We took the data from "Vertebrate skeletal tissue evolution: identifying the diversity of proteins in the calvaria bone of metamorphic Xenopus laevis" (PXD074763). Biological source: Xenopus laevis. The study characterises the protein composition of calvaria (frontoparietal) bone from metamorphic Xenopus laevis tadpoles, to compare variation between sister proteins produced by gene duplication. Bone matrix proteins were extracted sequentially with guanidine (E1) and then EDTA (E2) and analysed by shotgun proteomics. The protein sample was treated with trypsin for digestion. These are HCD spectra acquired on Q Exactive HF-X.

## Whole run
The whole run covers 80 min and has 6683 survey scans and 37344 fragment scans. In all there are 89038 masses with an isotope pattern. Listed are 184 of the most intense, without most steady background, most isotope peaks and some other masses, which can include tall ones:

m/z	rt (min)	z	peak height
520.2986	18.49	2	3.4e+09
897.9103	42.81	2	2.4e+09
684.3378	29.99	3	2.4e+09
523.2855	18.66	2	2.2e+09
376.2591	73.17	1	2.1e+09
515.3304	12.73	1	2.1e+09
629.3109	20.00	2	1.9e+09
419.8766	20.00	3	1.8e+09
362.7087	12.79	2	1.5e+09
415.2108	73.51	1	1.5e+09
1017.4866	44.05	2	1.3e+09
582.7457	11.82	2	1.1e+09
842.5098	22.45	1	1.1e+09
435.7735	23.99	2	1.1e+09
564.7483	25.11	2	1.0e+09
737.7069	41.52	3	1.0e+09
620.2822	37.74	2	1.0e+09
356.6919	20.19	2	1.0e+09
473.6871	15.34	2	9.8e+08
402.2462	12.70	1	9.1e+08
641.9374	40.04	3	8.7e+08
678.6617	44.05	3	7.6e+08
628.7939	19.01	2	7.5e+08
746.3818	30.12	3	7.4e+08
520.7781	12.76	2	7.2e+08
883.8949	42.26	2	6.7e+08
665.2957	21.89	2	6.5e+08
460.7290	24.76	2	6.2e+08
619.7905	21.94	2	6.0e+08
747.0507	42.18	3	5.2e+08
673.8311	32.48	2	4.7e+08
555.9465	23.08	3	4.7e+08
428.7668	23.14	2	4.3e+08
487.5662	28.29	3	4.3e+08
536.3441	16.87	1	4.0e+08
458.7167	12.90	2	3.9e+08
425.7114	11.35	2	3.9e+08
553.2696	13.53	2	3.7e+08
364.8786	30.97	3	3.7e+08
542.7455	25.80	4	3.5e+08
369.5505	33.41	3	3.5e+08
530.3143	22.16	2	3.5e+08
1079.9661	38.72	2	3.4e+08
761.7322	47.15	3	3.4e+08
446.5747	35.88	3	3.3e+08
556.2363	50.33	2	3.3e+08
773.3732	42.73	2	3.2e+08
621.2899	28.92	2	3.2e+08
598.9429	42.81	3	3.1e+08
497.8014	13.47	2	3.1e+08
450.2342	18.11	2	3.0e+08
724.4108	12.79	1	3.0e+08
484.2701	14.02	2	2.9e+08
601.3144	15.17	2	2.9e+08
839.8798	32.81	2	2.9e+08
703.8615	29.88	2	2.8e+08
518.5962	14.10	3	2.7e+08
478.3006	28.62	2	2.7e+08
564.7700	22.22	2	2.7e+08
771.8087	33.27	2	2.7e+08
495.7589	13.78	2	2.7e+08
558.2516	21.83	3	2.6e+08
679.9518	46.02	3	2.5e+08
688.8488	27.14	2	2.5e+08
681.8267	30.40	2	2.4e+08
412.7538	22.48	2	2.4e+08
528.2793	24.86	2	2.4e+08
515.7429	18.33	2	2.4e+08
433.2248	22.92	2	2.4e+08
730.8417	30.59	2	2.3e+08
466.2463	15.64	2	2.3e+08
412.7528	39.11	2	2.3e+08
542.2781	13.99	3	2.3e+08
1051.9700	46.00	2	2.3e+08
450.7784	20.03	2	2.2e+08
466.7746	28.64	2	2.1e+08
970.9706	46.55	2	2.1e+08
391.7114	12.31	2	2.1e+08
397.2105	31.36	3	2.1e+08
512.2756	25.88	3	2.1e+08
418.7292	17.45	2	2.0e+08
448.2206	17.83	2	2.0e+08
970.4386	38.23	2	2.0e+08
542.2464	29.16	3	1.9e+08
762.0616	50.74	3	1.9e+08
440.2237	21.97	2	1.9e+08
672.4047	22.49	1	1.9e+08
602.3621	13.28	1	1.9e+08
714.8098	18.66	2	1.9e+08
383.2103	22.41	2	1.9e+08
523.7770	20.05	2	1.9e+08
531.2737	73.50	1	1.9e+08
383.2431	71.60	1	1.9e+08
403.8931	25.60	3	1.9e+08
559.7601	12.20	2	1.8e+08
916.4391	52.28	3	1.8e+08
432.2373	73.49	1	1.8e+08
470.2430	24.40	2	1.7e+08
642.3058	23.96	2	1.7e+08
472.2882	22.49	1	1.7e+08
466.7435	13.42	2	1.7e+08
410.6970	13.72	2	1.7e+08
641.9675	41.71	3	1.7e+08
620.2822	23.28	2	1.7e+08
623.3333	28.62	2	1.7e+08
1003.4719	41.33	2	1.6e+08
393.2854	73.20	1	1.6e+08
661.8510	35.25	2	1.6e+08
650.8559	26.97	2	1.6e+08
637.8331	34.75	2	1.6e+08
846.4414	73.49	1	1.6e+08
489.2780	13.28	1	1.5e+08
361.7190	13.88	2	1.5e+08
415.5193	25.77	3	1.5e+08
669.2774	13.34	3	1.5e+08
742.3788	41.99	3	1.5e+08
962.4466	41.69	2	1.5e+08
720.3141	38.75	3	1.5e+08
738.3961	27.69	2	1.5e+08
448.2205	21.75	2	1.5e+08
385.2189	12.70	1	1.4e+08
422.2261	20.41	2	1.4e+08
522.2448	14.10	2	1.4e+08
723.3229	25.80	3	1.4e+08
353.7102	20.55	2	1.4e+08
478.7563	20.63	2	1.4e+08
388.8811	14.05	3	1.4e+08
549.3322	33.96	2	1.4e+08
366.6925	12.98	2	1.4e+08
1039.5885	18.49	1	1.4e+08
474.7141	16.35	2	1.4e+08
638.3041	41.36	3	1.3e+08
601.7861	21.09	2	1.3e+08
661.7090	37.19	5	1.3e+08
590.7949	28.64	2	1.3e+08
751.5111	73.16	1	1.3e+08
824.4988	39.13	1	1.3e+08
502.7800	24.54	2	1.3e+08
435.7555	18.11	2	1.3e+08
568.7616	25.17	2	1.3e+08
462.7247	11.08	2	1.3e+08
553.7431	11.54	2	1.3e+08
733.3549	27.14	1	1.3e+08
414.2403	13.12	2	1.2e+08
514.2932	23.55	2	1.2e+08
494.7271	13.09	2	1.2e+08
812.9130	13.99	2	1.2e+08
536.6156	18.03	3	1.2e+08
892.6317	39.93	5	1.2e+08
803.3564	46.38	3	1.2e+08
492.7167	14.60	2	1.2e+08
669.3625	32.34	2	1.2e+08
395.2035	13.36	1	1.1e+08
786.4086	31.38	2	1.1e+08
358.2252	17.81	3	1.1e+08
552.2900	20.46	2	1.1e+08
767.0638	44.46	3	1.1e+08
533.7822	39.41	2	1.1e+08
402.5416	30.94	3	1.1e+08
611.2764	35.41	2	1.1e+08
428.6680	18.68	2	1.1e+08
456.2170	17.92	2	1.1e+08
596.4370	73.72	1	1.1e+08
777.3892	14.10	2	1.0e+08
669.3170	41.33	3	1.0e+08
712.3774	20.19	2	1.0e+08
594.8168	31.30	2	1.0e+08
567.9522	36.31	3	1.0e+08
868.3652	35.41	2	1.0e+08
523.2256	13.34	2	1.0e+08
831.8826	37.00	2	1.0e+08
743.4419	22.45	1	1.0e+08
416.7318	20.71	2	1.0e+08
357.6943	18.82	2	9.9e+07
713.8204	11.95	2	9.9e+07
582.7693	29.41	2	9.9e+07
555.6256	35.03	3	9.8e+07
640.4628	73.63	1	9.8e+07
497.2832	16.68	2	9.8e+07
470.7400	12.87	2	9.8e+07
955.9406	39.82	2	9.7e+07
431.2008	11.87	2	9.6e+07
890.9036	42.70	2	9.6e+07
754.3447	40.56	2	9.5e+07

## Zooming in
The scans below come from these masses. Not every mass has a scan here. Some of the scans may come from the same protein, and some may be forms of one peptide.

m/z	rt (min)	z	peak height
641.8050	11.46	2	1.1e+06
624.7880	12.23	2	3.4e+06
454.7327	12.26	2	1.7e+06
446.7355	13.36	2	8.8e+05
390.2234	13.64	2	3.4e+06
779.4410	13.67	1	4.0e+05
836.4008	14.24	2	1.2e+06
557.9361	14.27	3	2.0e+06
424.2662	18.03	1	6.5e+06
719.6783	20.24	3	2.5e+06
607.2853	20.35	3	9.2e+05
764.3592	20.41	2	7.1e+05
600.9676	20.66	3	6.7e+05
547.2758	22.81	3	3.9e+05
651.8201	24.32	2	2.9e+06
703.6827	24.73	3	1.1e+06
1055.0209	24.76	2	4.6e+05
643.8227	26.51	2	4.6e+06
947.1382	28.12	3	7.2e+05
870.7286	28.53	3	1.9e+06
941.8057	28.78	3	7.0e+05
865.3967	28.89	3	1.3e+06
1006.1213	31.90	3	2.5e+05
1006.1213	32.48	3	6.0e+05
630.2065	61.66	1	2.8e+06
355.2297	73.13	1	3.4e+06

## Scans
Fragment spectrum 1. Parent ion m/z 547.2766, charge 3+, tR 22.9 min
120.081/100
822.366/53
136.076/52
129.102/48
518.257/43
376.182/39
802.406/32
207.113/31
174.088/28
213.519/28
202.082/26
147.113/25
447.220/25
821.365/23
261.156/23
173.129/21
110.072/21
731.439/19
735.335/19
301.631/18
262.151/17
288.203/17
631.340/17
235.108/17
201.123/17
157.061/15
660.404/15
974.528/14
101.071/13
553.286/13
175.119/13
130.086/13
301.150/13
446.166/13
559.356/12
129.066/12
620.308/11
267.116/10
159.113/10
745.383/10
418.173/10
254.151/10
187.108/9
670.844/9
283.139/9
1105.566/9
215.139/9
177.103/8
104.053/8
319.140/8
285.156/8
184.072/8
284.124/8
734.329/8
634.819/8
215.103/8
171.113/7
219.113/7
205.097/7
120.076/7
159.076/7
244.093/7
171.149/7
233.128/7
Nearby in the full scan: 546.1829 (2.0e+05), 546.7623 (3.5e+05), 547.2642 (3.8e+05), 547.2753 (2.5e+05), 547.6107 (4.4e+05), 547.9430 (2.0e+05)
Hits:
1. NSVAYMDQATGNLKK [99%]
From: a variant or close relative of Collagen alpha-1(II) chain (col1a1.L, A0A1L8ESC0)
Peaks accounted for:
m/z 101.071: imm. Q
m/z 104.053: imm. M
m/z 129.102: y1-H2O
m/z 130.086: y1-NH3
m/z 136.076: imm. Y
m/z 147.113: y1
m/z 174.088: a2
m/z 184.072: b2-H2O
m/z 202.082: b2
m/z 283.139: b3-H2O
m/z 284.124: b3-NH3
m/z 285.156: internal GNL
m/z 301.150: b3
m/z 553.286: y10++
m/z 559.356: y5
m/z 634.819: y11++
m/z 660.404: y6
m/z 731.439: y7
m/z 974.528: y9
m/z 1105.566: y10

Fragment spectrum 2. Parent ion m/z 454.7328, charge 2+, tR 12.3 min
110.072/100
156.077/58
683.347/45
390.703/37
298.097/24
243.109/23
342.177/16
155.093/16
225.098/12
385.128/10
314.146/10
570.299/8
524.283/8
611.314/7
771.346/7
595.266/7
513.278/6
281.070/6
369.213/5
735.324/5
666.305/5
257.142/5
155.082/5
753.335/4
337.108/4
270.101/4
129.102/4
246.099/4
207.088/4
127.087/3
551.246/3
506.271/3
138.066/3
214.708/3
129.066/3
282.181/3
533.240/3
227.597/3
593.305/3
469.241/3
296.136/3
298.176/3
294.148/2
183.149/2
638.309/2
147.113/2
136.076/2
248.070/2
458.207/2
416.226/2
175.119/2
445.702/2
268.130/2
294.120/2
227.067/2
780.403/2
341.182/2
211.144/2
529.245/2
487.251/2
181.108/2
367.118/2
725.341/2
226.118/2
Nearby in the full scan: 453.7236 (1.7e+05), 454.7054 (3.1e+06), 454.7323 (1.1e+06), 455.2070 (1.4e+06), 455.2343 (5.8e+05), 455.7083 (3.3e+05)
Hits:
1. AGPP[Oxidation]GPP[Oxidation]GAR [75%]
From: a variant or close relative of Collagen alpha-1(II) chain (col1a1.L, A0A1L8ESC0), if the peptide is right
Peaks accounted for:
m/z 129.066: b2
m/z 175.119: y1
m/z 226.118: b3
m/z 257.142: y5++
m/z 268.130: internal GPP[Oxidation]
m/z 342.177: y7++
m/z 390.703: y8++
m/z 416.226: y4
m/z 513.278: y5
m/z 570.299: y6
m/z 683.347: y7
m/z 780.403: y8

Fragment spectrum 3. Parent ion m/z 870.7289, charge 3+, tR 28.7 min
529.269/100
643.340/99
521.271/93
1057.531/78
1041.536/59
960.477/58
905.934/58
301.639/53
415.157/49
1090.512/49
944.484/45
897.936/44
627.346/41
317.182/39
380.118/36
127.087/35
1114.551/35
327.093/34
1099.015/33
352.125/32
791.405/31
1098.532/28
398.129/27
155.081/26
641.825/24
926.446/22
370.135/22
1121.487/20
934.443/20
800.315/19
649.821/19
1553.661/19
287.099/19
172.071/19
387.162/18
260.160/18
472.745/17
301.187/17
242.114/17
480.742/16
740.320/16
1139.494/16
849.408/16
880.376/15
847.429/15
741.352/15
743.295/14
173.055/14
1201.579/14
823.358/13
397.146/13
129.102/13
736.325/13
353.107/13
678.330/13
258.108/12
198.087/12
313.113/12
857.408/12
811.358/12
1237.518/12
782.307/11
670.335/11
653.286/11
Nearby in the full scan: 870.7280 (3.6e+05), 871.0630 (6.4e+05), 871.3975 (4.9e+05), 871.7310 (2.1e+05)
Hits:
1. GNDGAP[Oxidation]GSAGPP[Oxidation]GSTGPSGPP[Oxidation]GFP[Oxidation]GGVGP[Oxidation]K [65%]
2. GNDGAP[Oxidation]GSAGP[Oxidation]PGSTGPSGPP[Oxidation]GFP[Oxidation]GGVGP[Oxidation]K [5%]
From: a variant or close relative of Collagen alpha-1(II) chain (col1a1.L, A0A1L8ESC0), if the peptide is right
Peaks accounted for, assuming the first:
m/z 127.087: internal GP-CO
m/z 129.102: y1-H2O
m/z 155.081: internal GP
m/z 172.071: b2
m/z 173.055: internal DG
m/z 242.114: internal GAP[Oxidation]
m/z 258.108: internal P[Oxidation]GS
m/z 260.160: y2
m/z 287.099: b3
m/z 317.182: y3
m/z 327.093: b4-NH3
m/z 387.162: a5
m/z 397.146: b5-H2O
m/z 398.129: b5-NH3
m/z 415.157: b5
m/z 480.742: y10++
m/z 529.269: y11++
m/z 643.340: y7
m/z 649.821: y14++
m/z 678.330: y15++
m/z 743.295: b9
m/z 782.307: b10-H2O
m/z 800.315: b10
m/z 847.429: y9
m/z 857.408: y19++
m/z 905.934: y20++
m/z 934.443: y21++
m/z 960.477: y10
m/z 1057.531: y11
m/z 1114.551: y12
m/z 1201.579: y13

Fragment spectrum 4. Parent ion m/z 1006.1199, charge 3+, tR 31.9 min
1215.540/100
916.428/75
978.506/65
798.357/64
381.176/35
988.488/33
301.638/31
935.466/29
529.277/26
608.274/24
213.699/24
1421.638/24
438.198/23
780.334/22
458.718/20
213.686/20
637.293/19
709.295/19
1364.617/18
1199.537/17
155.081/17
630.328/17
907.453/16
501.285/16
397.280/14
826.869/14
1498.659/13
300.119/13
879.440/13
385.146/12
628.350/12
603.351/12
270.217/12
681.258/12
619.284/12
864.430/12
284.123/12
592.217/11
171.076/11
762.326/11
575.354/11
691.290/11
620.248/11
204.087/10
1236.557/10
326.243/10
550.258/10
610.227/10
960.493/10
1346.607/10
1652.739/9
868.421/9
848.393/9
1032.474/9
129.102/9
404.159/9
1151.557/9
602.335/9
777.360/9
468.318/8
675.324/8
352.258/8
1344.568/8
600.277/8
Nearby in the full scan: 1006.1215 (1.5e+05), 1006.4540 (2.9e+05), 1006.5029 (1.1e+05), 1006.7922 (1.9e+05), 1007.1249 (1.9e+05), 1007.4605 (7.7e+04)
Hits:
1. GPPGPSGSP[Oxidation]GPQGFQGPPGEP[Oxidation]GEP[Oxidation]GASGAMGPR [35%]
From: a variant or close relative of Collagen alpha-1(II) chain (col1a1.L, A0A1L8ESC0), if the peptide is right
Peaks accounted for:
m/z 155.081: b2
m/z 284.123: internal PGE
m/z 300.119: internal GEP[Oxidation]
m/z 381.176: internal PPGE
m/z 458.718: y10++
m/z 550.258: b7
m/z 600.277: internal P[Oxidation]GPQGF
m/z 608.274: y13++
m/z 619.284: b8-H2O
m/z 637.293: b8
m/z 675.324: y7
m/z 798.357: y17++
m/z 826.869: y18++
m/z 916.428: y10
m/z 1032.474: b12
m/z 1215.540: y13
m/z 1236.557: b14
m/z 1344.568: y14
m/z 1346.607: b15-H2O
m/z 1364.617: b15
m/z 1421.638: b16
m/z 1498.659: y16
m/z 1652.739: y18

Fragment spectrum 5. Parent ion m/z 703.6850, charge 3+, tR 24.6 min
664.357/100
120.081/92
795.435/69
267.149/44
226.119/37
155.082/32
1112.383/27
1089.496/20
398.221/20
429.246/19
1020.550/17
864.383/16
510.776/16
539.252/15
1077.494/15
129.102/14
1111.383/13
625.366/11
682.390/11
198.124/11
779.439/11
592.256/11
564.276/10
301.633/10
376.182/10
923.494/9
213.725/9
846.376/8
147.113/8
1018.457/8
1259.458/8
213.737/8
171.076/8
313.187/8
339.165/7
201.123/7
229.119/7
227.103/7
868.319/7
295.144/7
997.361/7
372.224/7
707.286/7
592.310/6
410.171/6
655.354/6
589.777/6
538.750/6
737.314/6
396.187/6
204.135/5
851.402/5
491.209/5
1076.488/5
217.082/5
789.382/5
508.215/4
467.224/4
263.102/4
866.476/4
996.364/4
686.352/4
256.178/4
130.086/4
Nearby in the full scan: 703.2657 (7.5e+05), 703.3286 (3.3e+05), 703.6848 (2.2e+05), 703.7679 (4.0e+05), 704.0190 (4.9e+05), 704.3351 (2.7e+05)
Hits:
1. GEGGPAGPP[Oxidation]GAPGAPGAP[Oxidation]GPVGPAGK [35%]
From: a variant or close relative of Collagen alpha-1(II) chain (col1a1.L, A0A1L8ESC0), if the peptide is right
Peaks accounted for:
m/z 129.102: y1-H2O
m/z 130.086: y1-NH3
m/z 147.113: y1
m/z 204.135: y2
m/z 226.119: internal GPA
m/z 313.187: y7++
m/z 339.165: internal AGPP[Oxidation]
m/z 372.224: y4
m/z 396.187: internal P[Oxidation]GAPG
m/z 398.221: y9++
m/z 429.246: y5
m/z 467.224: internal P[Oxidation]GAPGA
m/z 508.215: b7-H2O
m/z 510.776: y12++
m/z 625.366: y7
m/z 682.390: y8
m/z 795.435: y9
m/z 846.376: b11-H2O
m/z 864.383: b11
m/z 866.476: y10
m/z 923.494: y11
m/z 1018.457: b13
m/z 1020.550: y12
m/z 1089.496: b14

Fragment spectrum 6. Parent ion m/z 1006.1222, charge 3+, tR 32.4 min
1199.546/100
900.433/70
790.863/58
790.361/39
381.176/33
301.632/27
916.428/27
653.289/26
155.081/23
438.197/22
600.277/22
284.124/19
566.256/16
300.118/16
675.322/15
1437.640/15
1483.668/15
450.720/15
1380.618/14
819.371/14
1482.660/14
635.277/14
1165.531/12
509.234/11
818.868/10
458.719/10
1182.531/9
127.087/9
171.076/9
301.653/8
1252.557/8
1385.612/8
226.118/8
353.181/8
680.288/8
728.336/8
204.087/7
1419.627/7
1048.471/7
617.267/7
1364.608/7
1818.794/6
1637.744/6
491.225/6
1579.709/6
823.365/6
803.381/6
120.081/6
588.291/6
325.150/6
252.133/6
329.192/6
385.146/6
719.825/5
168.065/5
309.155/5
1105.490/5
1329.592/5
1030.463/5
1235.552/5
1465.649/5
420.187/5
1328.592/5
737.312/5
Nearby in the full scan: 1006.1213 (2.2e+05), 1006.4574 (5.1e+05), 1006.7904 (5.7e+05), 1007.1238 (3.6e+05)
Hits:
1. GPPGP[Oxidation]SGSP[Oxidation]GPQGFQGPPGEP[Oxidation]GEPGASGAMGPR [65%]
2. GPP[Oxidation]GPSGSPGP[Oxidation]QGFQGPPGEP[Oxidation]GEPGASGAMGPR [5%]
From: a variant or close relative of Collagen alpha-1(II) chain (col1a1.L, A0A1L8ESC0), if the peptide is right
Peaks accounted for, assuming the first:
m/z 120.081: imm. F
m/z 127.087: a2
m/z 155.081: b2
m/z 171.076: internal GP[Oxidation]
m/z 226.118: internal PQ
m/z 252.133: b3
m/z 284.124: internal PGE
m/z 300.118: internal GEP[Oxidation]
m/z 309.155: b4
m/z 329.192: y3
m/z 381.176: internal PPGE
m/z 450.720: y10++
m/z 491.225: b6-H2O
m/z 509.234: b6
m/z 566.256: b7
m/z 588.291: y6
m/z 600.277: y13++
m/z 635.277: b8-H2O
m/z 653.289: b8
m/z 675.322: y7
m/z 790.361: y17++
m/z 790.863: y17++ M+1
m/z 803.381: y9
m/z 818.868: y18++
m/z 819.371: y18++ M+1
m/z 823.365: b10
m/z 900.433: y10
m/z 1030.463: b12-H2O
m/z 1048.471: b12
m/z 1105.490: b13
m/z 1182.531: y25++
m/z 1199.546: y13
m/z 1252.557: b14
m/z 1328.592: y14
m/z 1329.592: y14 M+1
m/z 1380.618: b15
m/z 1385.612: y15
m/z 1419.627: b16-H2O
m/z 1437.640: b16
m/z 1482.660: y16
m/z 1483.668: y16 M+1
m/z 1579.709: y17

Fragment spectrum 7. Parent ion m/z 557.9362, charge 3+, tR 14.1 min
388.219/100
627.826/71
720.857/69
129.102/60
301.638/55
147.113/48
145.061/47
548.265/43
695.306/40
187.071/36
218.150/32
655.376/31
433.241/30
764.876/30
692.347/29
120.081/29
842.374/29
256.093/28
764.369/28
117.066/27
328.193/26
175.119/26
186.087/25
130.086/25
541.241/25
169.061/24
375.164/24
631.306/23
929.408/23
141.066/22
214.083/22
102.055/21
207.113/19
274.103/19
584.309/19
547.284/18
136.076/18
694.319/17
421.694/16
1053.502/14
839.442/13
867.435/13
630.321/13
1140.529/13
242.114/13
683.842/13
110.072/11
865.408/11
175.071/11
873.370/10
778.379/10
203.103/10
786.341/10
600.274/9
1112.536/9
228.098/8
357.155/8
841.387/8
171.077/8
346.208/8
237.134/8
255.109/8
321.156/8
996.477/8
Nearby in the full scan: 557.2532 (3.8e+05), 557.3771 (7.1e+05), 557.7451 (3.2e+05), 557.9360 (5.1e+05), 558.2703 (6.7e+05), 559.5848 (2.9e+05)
Hits:
1. GSSGESGRP[Oxidation]GEPGLP[Oxidation]GAK [70%]
From: a variant or close relative of Collagen alpha-1(II) chain (col1a1.L, A0A1L8ESC0), if the peptide is right
Peaks accounted for:
m/z 102.055: imm. E
m/z 117.066: a2
m/z 129.102: y1-H2O
m/z 130.086: y1-NH3
m/z 145.061: b2
m/z 147.113: y1
m/z 214.083: b3-H2O
m/z 218.150: y2
m/z 242.114: internal P[Oxidation]GA
m/z 256.093: internal SGE-H2O
m/z 274.103: internal SGE
m/z 328.193: y7++
m/z 388.219: y4
m/z 547.284: y11-NH3++
m/z 584.309: y12++
m/z 627.826: y13++
m/z 655.376: y7
m/z 692.347: y14++
m/z 720.857: y15++
m/z 764.369: y16++
m/z 764.876: y16++ M+1

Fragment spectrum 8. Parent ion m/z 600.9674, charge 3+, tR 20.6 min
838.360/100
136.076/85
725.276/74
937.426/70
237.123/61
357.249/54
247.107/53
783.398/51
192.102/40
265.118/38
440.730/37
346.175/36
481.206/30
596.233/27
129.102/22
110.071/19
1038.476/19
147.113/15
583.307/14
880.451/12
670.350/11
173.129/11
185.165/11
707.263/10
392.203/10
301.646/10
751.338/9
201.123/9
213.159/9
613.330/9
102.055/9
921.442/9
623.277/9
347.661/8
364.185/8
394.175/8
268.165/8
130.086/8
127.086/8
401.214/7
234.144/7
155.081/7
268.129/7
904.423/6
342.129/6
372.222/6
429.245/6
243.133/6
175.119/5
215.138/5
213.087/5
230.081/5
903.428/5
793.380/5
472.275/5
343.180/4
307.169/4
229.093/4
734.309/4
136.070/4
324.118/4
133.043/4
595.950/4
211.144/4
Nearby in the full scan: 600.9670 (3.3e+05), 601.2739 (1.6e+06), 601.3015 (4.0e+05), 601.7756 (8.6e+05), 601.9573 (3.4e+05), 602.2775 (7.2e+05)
Hits:
1. LGPP[Oxidation]GPSGNAGPP[Oxidation]GPSGPAGK [35%]
From: a variant or close relative of Collagen alpha-1(II) chain (col1a1.L, A0A1L8ESC0), if the peptide is right
Peaks accounted for:
m/z 129.102: y1-H2O
m/z 130.086: y1-NH3
m/z 147.113: y1
m/z 268.165: b3
m/z 307.169: y7++
m/z 372.222: y4
m/z 392.203: y9++
m/z 429.245: y5
m/z 440.730: y10++
m/z 613.330: y7
m/z 670.350: y8
m/z 783.398: y9
m/z 793.380: b9
m/z 880.451: y10
m/z 903.428: b11-H2O
m/z 904.423: b11-NH3
m/z 921.442: b11

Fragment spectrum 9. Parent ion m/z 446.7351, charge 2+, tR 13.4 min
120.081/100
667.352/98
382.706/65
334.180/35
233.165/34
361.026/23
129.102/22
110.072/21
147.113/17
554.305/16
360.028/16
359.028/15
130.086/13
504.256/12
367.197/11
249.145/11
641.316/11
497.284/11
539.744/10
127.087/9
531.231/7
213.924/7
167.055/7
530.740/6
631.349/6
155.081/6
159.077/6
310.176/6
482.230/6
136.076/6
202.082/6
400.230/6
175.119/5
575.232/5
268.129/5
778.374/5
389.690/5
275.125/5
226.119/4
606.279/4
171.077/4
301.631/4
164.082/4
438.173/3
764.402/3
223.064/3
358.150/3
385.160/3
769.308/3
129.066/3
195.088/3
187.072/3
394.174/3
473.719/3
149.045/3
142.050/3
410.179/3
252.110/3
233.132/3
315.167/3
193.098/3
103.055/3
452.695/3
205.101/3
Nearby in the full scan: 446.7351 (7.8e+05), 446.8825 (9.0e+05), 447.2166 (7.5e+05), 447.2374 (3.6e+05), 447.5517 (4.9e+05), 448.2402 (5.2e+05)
Hits:
1. AGPP[Oxidation]GPPGAR [90%]
From: a variant or close relative of Collagen alpha-1(II) chain (col1a1.L, A0A1L8ESC0)
Peaks accounted for:
m/z 129.066: b2
m/z 175.119: y1
m/z 226.119: b3
m/z 249.145: y5++
m/z 268.129: internal GPP[Oxidation]
m/z 334.180: y7++
m/z 382.706: y8++
m/z 400.230: y4
m/z 497.284: y5
m/z 554.305: y6
m/z 667.352: y7
m/z 764.402: y8

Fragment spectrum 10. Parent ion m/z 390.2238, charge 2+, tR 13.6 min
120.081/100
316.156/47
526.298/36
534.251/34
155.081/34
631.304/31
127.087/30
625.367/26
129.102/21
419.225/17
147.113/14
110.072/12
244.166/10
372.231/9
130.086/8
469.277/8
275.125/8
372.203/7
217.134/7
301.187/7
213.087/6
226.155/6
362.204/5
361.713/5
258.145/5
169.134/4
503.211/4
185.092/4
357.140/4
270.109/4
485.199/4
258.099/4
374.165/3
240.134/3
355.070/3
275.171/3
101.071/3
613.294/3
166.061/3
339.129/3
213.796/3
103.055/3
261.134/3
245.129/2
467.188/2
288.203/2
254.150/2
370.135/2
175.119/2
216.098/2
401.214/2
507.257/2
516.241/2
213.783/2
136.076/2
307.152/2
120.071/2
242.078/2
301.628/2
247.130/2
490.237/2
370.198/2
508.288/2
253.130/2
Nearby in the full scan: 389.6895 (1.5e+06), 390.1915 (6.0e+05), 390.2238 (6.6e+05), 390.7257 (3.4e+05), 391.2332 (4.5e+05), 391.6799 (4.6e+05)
Hits:
1. GPVGPAGPK [99%]
From: a variant or close relative of Collagen alpha-1(II) chain (col1a1.L, A0A1L8ESC0)
Peaks accounted for:
m/z 127.087: a2
m/z 129.102: y1-H2O
m/z 130.086: y1-NH3
m/z 147.113: y1
m/z 155.081: b2
m/z 226.155: a3
m/z 244.166: y2
m/z 254.150: b3
m/z 301.187: y3
m/z 361.713: y8++
m/z 469.277: y5
m/z 526.298: y6
m/z 625.367: y7

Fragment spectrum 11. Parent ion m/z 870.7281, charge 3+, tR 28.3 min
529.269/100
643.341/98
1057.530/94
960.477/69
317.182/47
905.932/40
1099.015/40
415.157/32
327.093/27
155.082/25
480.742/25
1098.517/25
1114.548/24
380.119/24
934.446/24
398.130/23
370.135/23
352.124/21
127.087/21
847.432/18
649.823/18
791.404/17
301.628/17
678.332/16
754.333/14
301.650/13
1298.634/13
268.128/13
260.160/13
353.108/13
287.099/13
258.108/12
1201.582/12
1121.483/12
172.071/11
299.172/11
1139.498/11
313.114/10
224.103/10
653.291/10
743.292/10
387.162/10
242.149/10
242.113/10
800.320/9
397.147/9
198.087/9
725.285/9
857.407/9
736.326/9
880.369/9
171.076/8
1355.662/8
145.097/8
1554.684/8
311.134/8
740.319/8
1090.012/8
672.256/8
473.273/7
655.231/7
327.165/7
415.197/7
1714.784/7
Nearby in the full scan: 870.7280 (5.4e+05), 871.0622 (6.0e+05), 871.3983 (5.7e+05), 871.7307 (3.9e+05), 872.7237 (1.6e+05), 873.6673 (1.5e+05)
Hits:
1. GNDGAP[Oxidation]GSAGPP[Oxidation]GSTGPSGPP[Oxidation]GFP[Oxidation]GGVGP[Oxidation]K [70%]
From: a variant or close relative of Collagen alpha-1(II) chain (col1a1.L, A0A1L8ESC0), if the peptide is right
Peaks accounted for:
m/z 127.087: internal GP-CO
m/z 155.082: internal GP
m/z 171.076: internal P[Oxidation]G
m/z 172.071: b2
m/z 242.113: internal GAP[Oxidation]
m/z 242.149: y2-H2O
m/z 258.108: internal P[Oxidation]GS
m/z 260.160: y2
m/z 268.128: internal GPP[Oxidation]
m/z 287.099: b3
m/z 299.172: y3-H2O
m/z 317.182: y3
m/z 327.093: b4-NH3
m/z 327.165: internal P[Oxidation]GGV
m/z 387.162: a5
m/z 397.147: b5-H2O
m/z 398.130: b5-NH3
m/z 415.157: b5
m/z 415.197: internal PP[Oxidation]GF
m/z 473.273: y5
m/z 480.742: y10++
m/z 529.269: y11++
m/z 643.341: y7
m/z 649.823: y14++
m/z 655.231: b8-NH3
m/z 672.256: b8
m/z 678.332: y15++
m/z 725.285: b9-H2O
m/z 743.292: b9
m/z 800.320: b10
m/z 847.432: y9
m/z 857.407: y19++
m/z 905.932: y20++
m/z 934.446: y21++
m/z 960.477: y10
m/z 1057.530: y11
m/z 1098.517: y25++
m/z 1099.015: y25++ M+1
m/z 1114.548: y12
m/z 1201.582: y13
m/z 1298.634: y14
m/z 1355.662: y15

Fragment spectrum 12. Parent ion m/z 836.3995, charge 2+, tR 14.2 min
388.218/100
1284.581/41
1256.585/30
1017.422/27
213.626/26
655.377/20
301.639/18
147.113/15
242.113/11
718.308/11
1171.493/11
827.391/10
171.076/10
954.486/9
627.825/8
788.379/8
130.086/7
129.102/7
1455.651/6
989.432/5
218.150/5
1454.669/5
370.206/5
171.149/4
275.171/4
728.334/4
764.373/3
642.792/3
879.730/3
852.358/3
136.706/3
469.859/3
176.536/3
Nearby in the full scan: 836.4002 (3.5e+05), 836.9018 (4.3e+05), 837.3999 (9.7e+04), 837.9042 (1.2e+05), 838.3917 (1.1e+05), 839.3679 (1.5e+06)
Hits:
1. GSSGESGRP[Oxidation]GEPGLP[Oxidation]GAK [70%]
From: a variant or close relative of Collagen alpha-1(II) chain (col1a1.L, A0A1L8ESC0), if the peptide is right
Peaks accounted for:
m/z 129.102: y1-H2O
m/z 130.086: y1-NH3
m/z 147.113: y1
m/z 171.076: internal P[Oxidation]G
m/z 218.150: y2
m/z 242.113: internal P[Oxidation]GA
m/z 275.171: y3
m/z 370.206: y4-H2O
m/z 388.218: y4
m/z 627.825: y13++
m/z 642.792: b14++
m/z 655.377: y7
m/z 718.308: b8
m/z 764.373: y16++
m/z 827.391: prec-H2O++
m/z 954.486: y10
m/z 989.432: a11
m/z 1017.422: b11
m/z 1171.493: b13
m/z 1256.585: a14
m/z 1284.581: b14

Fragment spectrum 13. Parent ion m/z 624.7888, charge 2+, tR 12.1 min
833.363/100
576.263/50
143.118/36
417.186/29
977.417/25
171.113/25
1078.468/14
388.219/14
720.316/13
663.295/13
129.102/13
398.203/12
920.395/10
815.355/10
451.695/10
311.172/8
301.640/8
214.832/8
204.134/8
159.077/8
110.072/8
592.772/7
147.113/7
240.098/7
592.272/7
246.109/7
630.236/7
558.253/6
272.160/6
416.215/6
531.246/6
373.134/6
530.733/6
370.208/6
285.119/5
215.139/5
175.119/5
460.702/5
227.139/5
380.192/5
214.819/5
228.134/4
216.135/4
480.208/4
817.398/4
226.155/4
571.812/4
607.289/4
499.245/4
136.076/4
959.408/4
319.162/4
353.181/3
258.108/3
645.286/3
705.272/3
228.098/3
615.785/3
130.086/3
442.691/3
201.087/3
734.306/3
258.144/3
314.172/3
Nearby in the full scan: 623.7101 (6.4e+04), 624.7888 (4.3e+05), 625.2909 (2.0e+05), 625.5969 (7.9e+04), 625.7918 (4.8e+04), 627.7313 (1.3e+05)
Hits:
1. GLTGSP[Oxidation]GSP[Oxidation]GSDGK [75%]
From: a variant or close relative of Collagen alpha-1(II) chain (col1a1.L, A0A1L8ESC0), if the peptide is right
Peaks accounted for:
m/z 129.102: y1-H2O
m/z 130.086: y1-NH3
m/z 143.118: a2
m/z 147.113: y1
m/z 159.077: internal TG
m/z 171.113: b2
m/z 201.087: internal SP[Oxidation]
m/z 204.134: y2
m/z 215.139: internal LT
m/z 228.098: internal TGS-H2O
m/z 240.098: internal GSP[Oxidation]-H2O
m/z 246.109: internal TGS
m/z 258.108: internal GSP[Oxidation]
m/z 272.160: b3
m/z 311.172: b4-H2O
m/z 319.162: y3
m/z 373.134: internal P[Oxidation]GSD
m/z 388.219: a5
m/z 398.203: b5-H2O
m/z 416.215: b5
m/z 417.186: y9++
m/z 451.695: y10-H2O++
m/z 460.702: y10++
m/z 480.208: y11-H2O++
m/z 530.733: y12-H2O++
m/z 558.253: y6-H2O
m/z 576.263: y6
m/z 615.785: prec-H2O++
m/z 645.286: y7-H2O
m/z 663.295: y7
m/z 720.316: y8
m/z 815.355: y9-H2O
m/z 833.363: y9
m/z 920.395: y10
m/z 959.408: y11-H2O
m/z 977.417: y11
m/z 1078.468: y12

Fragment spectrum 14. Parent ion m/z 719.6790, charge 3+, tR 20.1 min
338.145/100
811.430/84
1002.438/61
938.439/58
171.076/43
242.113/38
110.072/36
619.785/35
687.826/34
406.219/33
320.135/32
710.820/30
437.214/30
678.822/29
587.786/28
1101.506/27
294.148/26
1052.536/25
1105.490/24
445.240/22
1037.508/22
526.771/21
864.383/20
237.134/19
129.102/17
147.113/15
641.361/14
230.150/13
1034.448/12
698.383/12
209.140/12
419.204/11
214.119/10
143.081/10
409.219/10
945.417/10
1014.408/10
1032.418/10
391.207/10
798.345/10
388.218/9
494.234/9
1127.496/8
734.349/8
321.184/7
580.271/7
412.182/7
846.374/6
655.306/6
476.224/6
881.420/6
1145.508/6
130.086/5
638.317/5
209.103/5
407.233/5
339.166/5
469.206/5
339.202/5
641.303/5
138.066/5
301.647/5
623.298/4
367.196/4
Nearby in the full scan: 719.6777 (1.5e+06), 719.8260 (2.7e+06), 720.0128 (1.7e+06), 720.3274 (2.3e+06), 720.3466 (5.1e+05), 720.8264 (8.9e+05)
Hits:
1. GEGGPAGPP[Oxidation]GAP[Oxidation]GAP[Oxidation]GAP[Oxidation]GPVGP[Oxidation]AGK [35%]
From: a variant or close relative of Collagen alpha-1(II) chain (col1a1.L, A0A1L8ESC0), if the peptide is right
Peaks accounted for:
m/z 129.102: y1-H2O
m/z 130.086: y1-NH3
m/z 147.113: y1
m/z 242.113: internal P[Oxidation]GA
m/z 321.184: y7++
m/z 339.166: internal AGPP[Oxidation]
m/z 367.196: internal P[Oxidation]GPV
m/z 388.218: y4
m/z 406.219: y9++
m/z 412.182: internal P[Oxidation]GAP[Oxidation]G
m/z 445.240: y5
m/z 469.206: b6
m/z 526.771: y12++
m/z 641.361: y7
m/z 698.383: y8
m/z 811.430: y9
m/z 846.374: b11-H2O
m/z 864.383: b11
m/z 1034.448: b13
m/z 1052.536: y12
m/z 1105.490: b14

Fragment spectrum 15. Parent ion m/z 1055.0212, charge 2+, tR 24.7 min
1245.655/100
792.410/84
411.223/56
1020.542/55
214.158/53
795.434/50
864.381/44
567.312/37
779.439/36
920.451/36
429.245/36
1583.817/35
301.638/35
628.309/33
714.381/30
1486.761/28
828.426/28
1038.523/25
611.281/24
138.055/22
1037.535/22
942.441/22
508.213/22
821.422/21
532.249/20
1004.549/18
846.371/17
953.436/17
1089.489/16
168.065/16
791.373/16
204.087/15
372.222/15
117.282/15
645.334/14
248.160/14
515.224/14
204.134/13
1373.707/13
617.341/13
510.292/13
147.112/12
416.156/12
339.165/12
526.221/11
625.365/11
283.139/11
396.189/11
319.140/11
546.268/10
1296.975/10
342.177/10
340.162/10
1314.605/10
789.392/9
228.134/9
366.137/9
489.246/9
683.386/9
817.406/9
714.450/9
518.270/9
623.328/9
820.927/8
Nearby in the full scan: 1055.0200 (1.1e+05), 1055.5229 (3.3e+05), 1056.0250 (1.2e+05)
Hits:
1. GEGGPAGPP[Oxidation]GAPGAPGAP[Oxidation]GPVGPAGK [35%]
From: a variant or close relative of Collagen alpha-1(II) chain (col1a1.L, A0A1L8ESC0), if the peptide is right
Peaks accounted for:
m/z 147.112: y1
m/z 204.134: y2
m/z 283.139: internal GGPA
m/z 339.165: internal AGPP[Oxidation]
m/z 372.222: y4
m/z 396.189: internal P[Oxidation]GAPG
m/z 429.245: y5
m/z 508.213: b7-H2O
m/z 526.221: b7
m/z 623.328: y15++
m/z 625.365: y7
m/z 792.410: y19++
m/z 795.434: y9
m/z 820.927: y20++
m/z 846.371: b11-H2O
m/z 864.381: b11
m/z 1020.542: y12
m/z 1089.489: b14
m/z 1245.655: y15
m/z 1314.605: b17
m/z 1373.707: y17
m/z 1486.761: y18
m/z 1583.817: y19

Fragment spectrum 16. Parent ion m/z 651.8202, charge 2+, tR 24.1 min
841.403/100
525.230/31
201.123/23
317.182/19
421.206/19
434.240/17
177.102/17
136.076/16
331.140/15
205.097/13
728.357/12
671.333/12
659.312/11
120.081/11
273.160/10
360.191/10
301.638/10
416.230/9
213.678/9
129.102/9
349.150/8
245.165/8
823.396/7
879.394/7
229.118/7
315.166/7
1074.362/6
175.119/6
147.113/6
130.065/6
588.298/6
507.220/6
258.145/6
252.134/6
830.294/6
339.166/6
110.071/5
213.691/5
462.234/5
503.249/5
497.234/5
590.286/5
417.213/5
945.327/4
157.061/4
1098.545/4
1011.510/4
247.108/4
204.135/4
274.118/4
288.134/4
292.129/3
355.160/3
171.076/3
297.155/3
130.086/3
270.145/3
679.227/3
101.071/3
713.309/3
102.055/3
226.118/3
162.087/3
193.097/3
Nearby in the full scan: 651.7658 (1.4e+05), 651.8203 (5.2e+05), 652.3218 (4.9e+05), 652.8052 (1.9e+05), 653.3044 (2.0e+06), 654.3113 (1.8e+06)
Hits:
1. GFSGLP[Oxidation]GPAGEP[Oxidation]GK [90%]
From: a variant or close relative of Collagen alpha-1(II) chain (col1a1.L, A0A1L8ESC0)
Peaks accounted for:
m/z 102.055: imm. E
m/z 120.081: imm. F
m/z 129.102: y1-H2O
m/z 130.086: y1-NH3
m/z 147.113: y1
m/z 171.076: internal P[Oxidation]G
m/z 177.102: a2
m/z 204.135: y2
m/z 205.097: b2
m/z 226.118: internal GPA
m/z 258.145: internal SGL
m/z 274.118: b3-H2O
m/z 292.129: b3
m/z 317.182: y3
m/z 331.140: b4-H2O
m/z 339.166: internal P[Oxidation]GPA
m/z 349.150: b4
m/z 355.160: internal PAGE
m/z 421.206: y9++
m/z 434.240: a5
m/z 462.234: b5
m/z 503.249: y5
m/z 525.230: internal P[Oxidation]GPAGE
m/z 671.333: y7
m/z 728.357: y8
m/z 823.396: y9-H2O
m/z 841.403: y9
m/z 1011.510: y11
m/z 1098.545: y12

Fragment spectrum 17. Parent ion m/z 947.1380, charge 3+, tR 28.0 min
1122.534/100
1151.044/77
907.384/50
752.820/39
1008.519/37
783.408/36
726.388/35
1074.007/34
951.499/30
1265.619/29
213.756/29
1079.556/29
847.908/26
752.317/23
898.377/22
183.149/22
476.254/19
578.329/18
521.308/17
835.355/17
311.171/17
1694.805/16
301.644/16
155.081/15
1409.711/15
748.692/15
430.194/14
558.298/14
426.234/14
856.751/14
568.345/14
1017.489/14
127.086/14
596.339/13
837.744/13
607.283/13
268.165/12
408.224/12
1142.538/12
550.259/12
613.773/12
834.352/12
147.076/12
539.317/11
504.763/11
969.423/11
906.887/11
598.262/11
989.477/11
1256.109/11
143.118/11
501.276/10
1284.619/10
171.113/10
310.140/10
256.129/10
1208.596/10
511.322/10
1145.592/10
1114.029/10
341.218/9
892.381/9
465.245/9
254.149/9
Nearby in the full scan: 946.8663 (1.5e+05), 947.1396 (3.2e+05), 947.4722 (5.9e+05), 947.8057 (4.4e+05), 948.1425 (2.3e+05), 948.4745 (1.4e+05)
Hits: unknown

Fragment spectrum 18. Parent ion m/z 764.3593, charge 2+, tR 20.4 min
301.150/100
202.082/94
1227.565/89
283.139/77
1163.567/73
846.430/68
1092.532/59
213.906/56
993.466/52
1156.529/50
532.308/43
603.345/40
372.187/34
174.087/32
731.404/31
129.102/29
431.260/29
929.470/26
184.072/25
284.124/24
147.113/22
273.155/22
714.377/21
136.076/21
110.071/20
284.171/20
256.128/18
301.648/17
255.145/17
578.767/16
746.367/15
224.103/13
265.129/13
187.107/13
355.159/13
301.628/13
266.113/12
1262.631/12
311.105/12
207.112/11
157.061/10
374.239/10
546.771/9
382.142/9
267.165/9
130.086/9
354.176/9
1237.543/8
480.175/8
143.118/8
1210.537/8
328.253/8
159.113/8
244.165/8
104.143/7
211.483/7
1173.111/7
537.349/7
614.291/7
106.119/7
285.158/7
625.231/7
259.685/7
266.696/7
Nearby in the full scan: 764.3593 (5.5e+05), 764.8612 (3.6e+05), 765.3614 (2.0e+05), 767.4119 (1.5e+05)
Relative to scan 1, the neutral mass is about 112.10 Da lighter. Recurring here: that scan's b2, b3 and y1. Shifted by that mass, divided by the ion's charge: scan 1's y10 to 993.466 (y9 here), y11++ to 578.767 (y10++ here).
Hits:
1. NSVAYM[Oxidation]DQATGNLK [99%]
From: a variant or close relative of Collagen alpha-1(II) chain (col1a1.L, A0A1L8ESC0)
Peaks accounted for:
m/z 129.102: y1-H2O
m/z 130.086: y1-NH3
m/z 136.076: imm. Y
m/z 147.113: y1
m/z 159.113: internal SV-CO
m/z 174.087: a2
m/z 184.072: b2-H2O
m/z 187.107: internal SV
m/z 202.082: b2
m/z 273.155: a3
m/z 283.139: b3-H2O
m/z 284.124: b3-NH3
m/z 285.158: internal GNL
m/z 301.150: b3
m/z 311.105: internal YM[Oxidation]
m/z 354.176: b4-H2O
m/z 355.159: b4-NH3
m/z 372.187: b4
m/z 374.239: y3
m/z 382.142: internal AYM[Oxidation]
m/z 431.260: y4
m/z 532.308: y5
m/z 546.771: y10-CH4SO++
m/z 578.767: y10++
m/z 603.345: y6
m/z 614.291: y11++
m/z 714.377: y7-NH3
m/z 731.404: y7
m/z 846.430: y8
m/z 929.470: y9-CH4SO
m/z 993.466: y9
m/z 1092.532: y10-CH4SO
m/z 1156.529: y10
m/z 1163.567: y11-CH4SO
m/z 1210.537: y11-NH3
m/z 1227.565: y11
m/z 1262.631: y12-CH4SO

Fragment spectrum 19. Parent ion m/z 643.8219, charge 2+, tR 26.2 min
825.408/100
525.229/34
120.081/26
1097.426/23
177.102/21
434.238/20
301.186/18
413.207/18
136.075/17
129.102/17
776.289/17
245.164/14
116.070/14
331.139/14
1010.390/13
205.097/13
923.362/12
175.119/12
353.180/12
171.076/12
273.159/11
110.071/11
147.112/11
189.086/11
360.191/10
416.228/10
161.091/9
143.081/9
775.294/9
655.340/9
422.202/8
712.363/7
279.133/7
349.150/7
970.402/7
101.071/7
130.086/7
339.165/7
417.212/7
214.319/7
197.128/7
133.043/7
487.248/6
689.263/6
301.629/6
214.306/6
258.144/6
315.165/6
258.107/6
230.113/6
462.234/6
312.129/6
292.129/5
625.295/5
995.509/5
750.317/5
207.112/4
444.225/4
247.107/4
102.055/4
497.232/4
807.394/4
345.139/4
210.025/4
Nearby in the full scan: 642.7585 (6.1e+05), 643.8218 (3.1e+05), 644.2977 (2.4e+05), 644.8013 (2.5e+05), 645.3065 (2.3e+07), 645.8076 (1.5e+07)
Against scan 16, this peptide measures about 16.00 Da lighter. Shared peaks include that scan's b2, b3, b4, b5 and y1. Moved by the same mass: that scan's y3 to 301.186, y5 to 487.248, y7 to 655.340, y8 to 712.363, y9 to 825.408.
Hits:
1. GFSGLP[Oxidation]GPAGEPGK [90%]
From: a variant or close relative of Collagen alpha-1(II) chain (col1a1.L, A0A1L8ESC0)
Peaks accounted for:
m/z 102.055: imm. E
m/z 120.081: imm. F
m/z 129.102: y1-H2O
m/z 130.086: y1-NH3
m/z 147.112: y1
m/z 177.102: a2
m/z 205.097: b2
m/z 258.107: internal AGE
m/z 258.144: internal SGL
m/z 292.129: b3
m/z 301.186: y3
m/z 331.139: b4-H2O
m/z 339.165: internal P[Oxidation]GPA
m/z 349.150: b4
m/z 413.207: y9++
m/z 434.238: a5
m/z 444.225: b5-H2O
m/z 462.234: b5
m/z 487.248: y5
m/z 525.229: internal P[Oxidation]GPAGE
m/z 655.340: y7
m/z 712.363: y8
m/z 807.394: y9-H2O
m/z 825.408: y9
m/z 995.509: y11

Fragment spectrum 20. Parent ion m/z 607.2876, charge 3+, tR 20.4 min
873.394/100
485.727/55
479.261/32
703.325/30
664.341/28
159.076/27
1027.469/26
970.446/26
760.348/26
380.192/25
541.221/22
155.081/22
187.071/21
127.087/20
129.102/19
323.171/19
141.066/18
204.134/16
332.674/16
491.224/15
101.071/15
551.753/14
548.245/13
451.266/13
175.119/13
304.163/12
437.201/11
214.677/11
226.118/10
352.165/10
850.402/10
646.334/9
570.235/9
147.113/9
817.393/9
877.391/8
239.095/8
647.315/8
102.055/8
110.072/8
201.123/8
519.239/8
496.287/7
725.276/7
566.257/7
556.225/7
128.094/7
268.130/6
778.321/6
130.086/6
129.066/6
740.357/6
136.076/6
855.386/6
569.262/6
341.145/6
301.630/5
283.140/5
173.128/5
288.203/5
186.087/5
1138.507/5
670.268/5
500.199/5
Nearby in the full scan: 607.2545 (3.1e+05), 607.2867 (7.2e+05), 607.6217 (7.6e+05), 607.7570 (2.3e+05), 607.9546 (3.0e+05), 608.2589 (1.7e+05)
Hits:
1. GEPGPAGVQGPP[Oxidation]GPSGEEGK [75%]
From: a variant or close relative of Collagen alpha-1(II) chain (col1a1.L, A0A1L8ESC0), if the peptide is right
Peaks accounted for:
m/z 101.071: imm. Q
m/z 102.055: imm. E
m/z 127.087: internal PG-CO
m/z 129.066: internal AG
m/z 129.102: y1-H2O
m/z 130.086: y1-NH3
m/z 147.113: y1
m/z 155.081: internal PG
m/z 159.076: a2
m/z 186.087: internal QG
m/z 187.071: b2
m/z 204.134: y2
m/z 226.118: internal GPA
m/z 268.130: internal GPP[Oxidation]
m/z 283.140: internal QGP
m/z 323.171: internal PGPA
m/z 341.145: b4
m/z 352.165: y7++
m/z 380.192: internal PGPAG
m/z 437.201: y9++
m/z 479.261: internal PGPAGV
m/z 485.727: y10++
m/z 491.224: b6-H2O
m/z 500.199: internal PSGEE
m/z 519.239: y5
m/z 541.221: internal P[Oxidation]GPSGE
m/z 548.245: b7-H2O
m/z 566.257: b7
m/z 569.262: y12-H2O++
m/z 647.315: b8-H2O
m/z 703.325: y7
m/z 740.357: y16++
m/z 760.348: y8
m/z 817.393: y18++
m/z 850.402: b10
m/z 855.386: y9-H2O
m/z 873.394: y9
m/z 970.446: y10
m/z 1027.469: y11
m/z 1138.507: y12-NH3

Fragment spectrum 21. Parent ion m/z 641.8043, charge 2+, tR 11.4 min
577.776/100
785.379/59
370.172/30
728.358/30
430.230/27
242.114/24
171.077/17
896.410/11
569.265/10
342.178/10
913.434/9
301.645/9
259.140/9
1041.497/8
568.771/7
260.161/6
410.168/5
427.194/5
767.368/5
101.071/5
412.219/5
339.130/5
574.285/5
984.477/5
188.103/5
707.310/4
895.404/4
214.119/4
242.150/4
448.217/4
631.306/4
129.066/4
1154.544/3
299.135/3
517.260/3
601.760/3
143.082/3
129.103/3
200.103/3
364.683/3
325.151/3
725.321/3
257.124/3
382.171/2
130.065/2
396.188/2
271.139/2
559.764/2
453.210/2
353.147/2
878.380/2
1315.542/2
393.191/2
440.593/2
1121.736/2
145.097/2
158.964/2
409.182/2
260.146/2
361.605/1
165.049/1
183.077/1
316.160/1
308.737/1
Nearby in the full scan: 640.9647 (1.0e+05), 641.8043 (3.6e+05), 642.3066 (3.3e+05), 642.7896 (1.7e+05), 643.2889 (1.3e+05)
Hits:
1. GAP[Oxidation]GAQGPGGSP[Oxidation]GP[Oxidation]K [75%]
From: a variant or close relative of Collagen alpha-1(II) chain (col1a1.L, A0A1L8ESC0), if the peptide is right
Peaks accounted for:
m/z 101.071: a2
m/z 129.066: b2
m/z 129.103: y1-H2O
m/z 143.082: internal P[Oxidation]G-CO
m/z 171.077: internal P[Oxidation]G
m/z 200.103: internal AQ
m/z 214.119: a3
m/z 242.114: b3
m/z 242.150: y2-H2O
m/z 257.124: internal GAQ
m/z 260.161: y2
m/z 271.139: a4
m/z 299.135: b4
m/z 316.160: y7++
m/z 342.178: a5
m/z 364.683: y8++
m/z 370.172: b5
m/z 393.191: y9++
m/z 412.219: y4-H2O
m/z 427.194: internal P[Oxidation]GAQG
m/z 430.230: y4
m/z 448.217: y10-H2O++
m/z 517.260: y5
m/z 568.771: y13-H2O++
m/z 569.265: y13-NH3++
m/z 574.285: y6
m/z 577.776: y13++
m/z 631.306: y7
m/z 728.358: y8
m/z 767.368: y9-H2O
m/z 785.379: y9
m/z 896.410: y10-NH3
m/z 913.434: y10
m/z 984.477: y11
m/z 1041.497: y12
m/z 1154.544: y13

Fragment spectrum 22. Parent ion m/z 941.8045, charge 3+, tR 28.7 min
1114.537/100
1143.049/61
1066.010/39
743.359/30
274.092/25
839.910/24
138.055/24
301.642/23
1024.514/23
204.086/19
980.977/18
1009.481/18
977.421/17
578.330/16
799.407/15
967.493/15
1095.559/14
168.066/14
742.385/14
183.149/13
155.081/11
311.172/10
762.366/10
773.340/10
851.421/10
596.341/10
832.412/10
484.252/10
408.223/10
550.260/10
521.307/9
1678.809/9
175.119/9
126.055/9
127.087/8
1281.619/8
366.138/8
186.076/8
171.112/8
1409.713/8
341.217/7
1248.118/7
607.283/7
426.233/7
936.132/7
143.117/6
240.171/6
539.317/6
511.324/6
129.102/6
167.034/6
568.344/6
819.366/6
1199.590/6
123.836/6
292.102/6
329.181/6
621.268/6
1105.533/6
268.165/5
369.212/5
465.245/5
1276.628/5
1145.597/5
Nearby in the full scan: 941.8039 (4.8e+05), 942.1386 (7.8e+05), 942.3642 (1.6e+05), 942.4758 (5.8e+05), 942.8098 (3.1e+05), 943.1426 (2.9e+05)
Hits:
1. GLTGPIGPP[Oxidation]GPGGAPGDKGEAGPAGPAGP[Oxidation]TGAR [35%]
2. GLTGPIGPP[Oxidation]GPGGAPGDKGEAGPAGP[Oxidation]AGPTGAR [35%]
From: a variant or close relative of Collagen alpha-1(II) chain (col1a1.L, A0A1L8ESC0), if the peptide is right
Peaks accounted for, assuming the first:
m/z 127.087: internal GP-CO
m/z 143.117: a2
m/z 155.081: internal GP
m/z 171.112: b2
m/z 175.119: y1
m/z 268.165: internal GPI
m/z 311.172: b4-H2O
m/z 329.181: b4
m/z 369.212: internal LTGP
m/z 408.223: b5-H2O
m/z 426.233: b5
m/z 484.252: y11++
m/z 511.324: a6
m/z 521.307: b6-H2O
m/z 539.317: b6
m/z 568.344: a7
m/z 578.330: b7-H2O
m/z 596.341: b7
m/z 742.385: y8
m/z 799.407: y9
m/z 839.910: y19++
m/z 851.421: y30+++
m/z 936.132: prec-NH3+++
m/z 967.493: y11
m/z 980.977: y23++
m/z 1009.481: y24++
m/z 1024.514: y12
m/z 1066.010: y25++
m/z 1095.559: y13
m/z 1105.533: y26-H2O++
m/z 1114.537: y26++
m/z 1143.049: y27++
m/z 1145.597: b14
m/z 1199.590: y28++
m/z 1248.118: y29++
m/z 1276.628: y30++
m/z 1281.619: y15
m/z 1409.713: y16
m/z 1678.809: y19

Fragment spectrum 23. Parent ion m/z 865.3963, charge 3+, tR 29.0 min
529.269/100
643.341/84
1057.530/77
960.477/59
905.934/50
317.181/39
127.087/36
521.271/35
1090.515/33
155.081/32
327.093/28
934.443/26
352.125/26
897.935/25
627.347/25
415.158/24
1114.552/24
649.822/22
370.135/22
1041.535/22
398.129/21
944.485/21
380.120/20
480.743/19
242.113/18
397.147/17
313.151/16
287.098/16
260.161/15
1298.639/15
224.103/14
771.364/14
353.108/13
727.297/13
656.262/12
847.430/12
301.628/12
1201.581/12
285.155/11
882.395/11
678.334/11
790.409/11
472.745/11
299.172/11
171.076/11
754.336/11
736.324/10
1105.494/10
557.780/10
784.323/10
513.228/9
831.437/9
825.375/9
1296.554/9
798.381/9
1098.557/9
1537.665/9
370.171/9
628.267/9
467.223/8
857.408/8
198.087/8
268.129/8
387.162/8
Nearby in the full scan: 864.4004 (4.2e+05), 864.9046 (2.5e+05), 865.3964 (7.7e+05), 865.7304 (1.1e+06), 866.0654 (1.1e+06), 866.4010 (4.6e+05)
Hits:
1. GNDGAP[Oxidation]GAAGPP[Oxidation]GSTGPSGPP[Oxidation]GFP[Oxidation]GGVGP[Oxidation]K [65%]
From: a variant or close relative of Collagen alpha-1(II) chain (col1a1.L, A0A1L8ESC0), if the peptide is right
Peaks accounted for:
m/z 127.087: internal GP-CO
m/z 155.081: internal GP
m/z 171.076: internal P[Oxidation]G
m/z 242.113: internal GAP[Oxidation]
m/z 260.161: y2
m/z 268.129: internal GPP[Oxidation]
m/z 287.098: b3
m/z 299.172: y3-H2O
m/z 313.151: internal AP[Oxidation]GA
m/z 317.181: y3
m/z 327.093: b4-NH3
m/z 370.171: internal P[Oxidation]GAAG
m/z 387.162: a5
m/z 397.147: b5-H2O
m/z 398.129: b5-NH3
m/z 415.158: b5
m/z 467.223: internal P[Oxidation]GAAGP
m/z 480.743: y10++
m/z 513.228: internal PP[Oxidation]GSTG
m/z 529.269: y11++
m/z 557.780: y12++
m/z 628.267: a8
m/z 643.341: y7
m/z 649.822: y14++
m/z 656.262: b8
m/z 678.334: y15++
m/z 727.297: b9
m/z 784.323: b10
m/z 790.409: y8
m/z 847.430: y9
m/z 857.408: y19++
m/z 905.934: y20++
m/z 934.443: y21++
m/z 960.477: y10
m/z 1057.530: y11
m/z 1090.515: y25++
m/z 1114.552: y12
m/z 1201.581: y13
m/z 1296.554: b16
m/z 1298.639: y14

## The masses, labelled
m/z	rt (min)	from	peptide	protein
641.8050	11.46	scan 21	GAP[Oxidation]GAQGPGGSP[Oxidation]GP[Oxidation]K (uncertain)	a variant or close relative of col1a1.L, if the peptide is right
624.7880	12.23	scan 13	GLTGSP[Oxidation]GSP[Oxidation]GSDGK (uncertain)	a variant or close relative of col1a1.L, if the peptide is right
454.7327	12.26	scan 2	AGPP[Oxidation]GPP[Oxidation]GAR (uncertain)	a variant or close relative of col1a1.L, if the peptide is right
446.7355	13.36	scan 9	AGPP[Oxidation]GPPGAR	a variant or close relative of col1a1.L
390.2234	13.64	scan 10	GPVGPAGPK	a variant or close relative of col1a1.L
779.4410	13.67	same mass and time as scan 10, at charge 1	GPVGPAGPK	a variant or close relative of col1a1.L
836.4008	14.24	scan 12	GSSGESGRP[Oxidation]GEPGLP[Oxidation]GAK (uncertain)	a variant or close relative of col1a1.L, if the peptide is right
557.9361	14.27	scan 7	GSSGESGRP[Oxidation]GEPGLP[Oxidation]GAK (uncertain)	a variant or close relative of col1a1.L, if the peptide is right
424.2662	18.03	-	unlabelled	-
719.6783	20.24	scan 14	GEGGPAGPP[Oxidation]GAP[Oxidation]GAP[Oxidation]GAP[Oxidation]GPVGP[Oxidation]AGK (only a guess)	a variant or close relative of col1a1.L, if the peptide is right
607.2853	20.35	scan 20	GEPGPAGVQGPP[Oxidation]GPSGEEGK (uncertain)	a variant or close relative of col1a1.L, if the peptide is right
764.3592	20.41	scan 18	NSVAYM[Oxidation]DQATGNLK	a variant or close relative of col1a1.L
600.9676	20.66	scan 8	LGPP[Oxidation]GPSGNAGPP[Oxidation]GPSGPAGK (only a guess)	a variant or close relative of col1a1.L, if the peptide is right
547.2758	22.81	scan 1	NSVAYMDQATGNLKK	a variant or close relative of col1a1.L
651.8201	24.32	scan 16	GFSGLP[Oxidation]GPAGEP[Oxidation]GK	a variant or close relative of col1a1.L
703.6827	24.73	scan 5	GEGGPAGPP[Oxidation]GAPGAPGAP[Oxidation]GPVGPAGK (only a guess)	a variant or close relative of col1a1.L, if the peptide is right
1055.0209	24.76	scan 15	GEGGPAGPP[Oxidation]GAPGAPGAP[Oxidation]GPVGPAGK (only a guess)	a variant or close relative of col1a1.L, if the peptide is right
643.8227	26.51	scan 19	GFSGLP[Oxidation]GPAGEPGK	a variant or close relative of col1a1.L
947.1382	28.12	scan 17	unlabelled	-
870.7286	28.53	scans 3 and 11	GNDGAP[Oxidation]GSAGPP[Oxidation]GSTGPSGPP[Oxidation]GFP[Oxidation]GGVGP[Oxidation]K (uncertain)	a variant or close relative of col1a1.L, if the peptide is right
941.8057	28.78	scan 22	GLTGPIGPP[Oxidation]GPGGAPGDKGEAGPAGPAGP[Oxidation]TGAR (only a guess)	a variant or close relative of col1a1.L, if the peptide is right
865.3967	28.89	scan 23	GNDGAP[Oxidation]GAAGPP[Oxidation]GSTGPSGPP[Oxidation]GFP[Oxidation]GGVGP[Oxidation]K (uncertain)	a variant or close relative of col1a1.L, if the peptide is right
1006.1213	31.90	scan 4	GPPGPSGSP[Oxidation]GPQGFQGPPGEP[Oxidation]GEP[Oxidation]GASGAMGPR (only a guess)	a variant or close relative of col1a1.L, if the peptide is right
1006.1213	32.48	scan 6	GPPGP[Oxidation]SGSP[Oxidation]GPQGFQGPPGEP[Oxidation]GEPGASGAMGPR (uncertain)	a variant or close relative of col1a1.L, if the peptide is right
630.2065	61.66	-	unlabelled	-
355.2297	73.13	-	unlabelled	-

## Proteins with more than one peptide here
- Scans 1, 9, 10, 16, 18 and 19: 5 peptides of Collagen alpha-1(II) chain (col1a1.L, A0A1L8ESC0) or of its close relatives. Scans 2, 3, 4, 5, 6, 7, 8, 11, 12, 13, 14, 15, 20, 21, 22 and 23 may belong here too.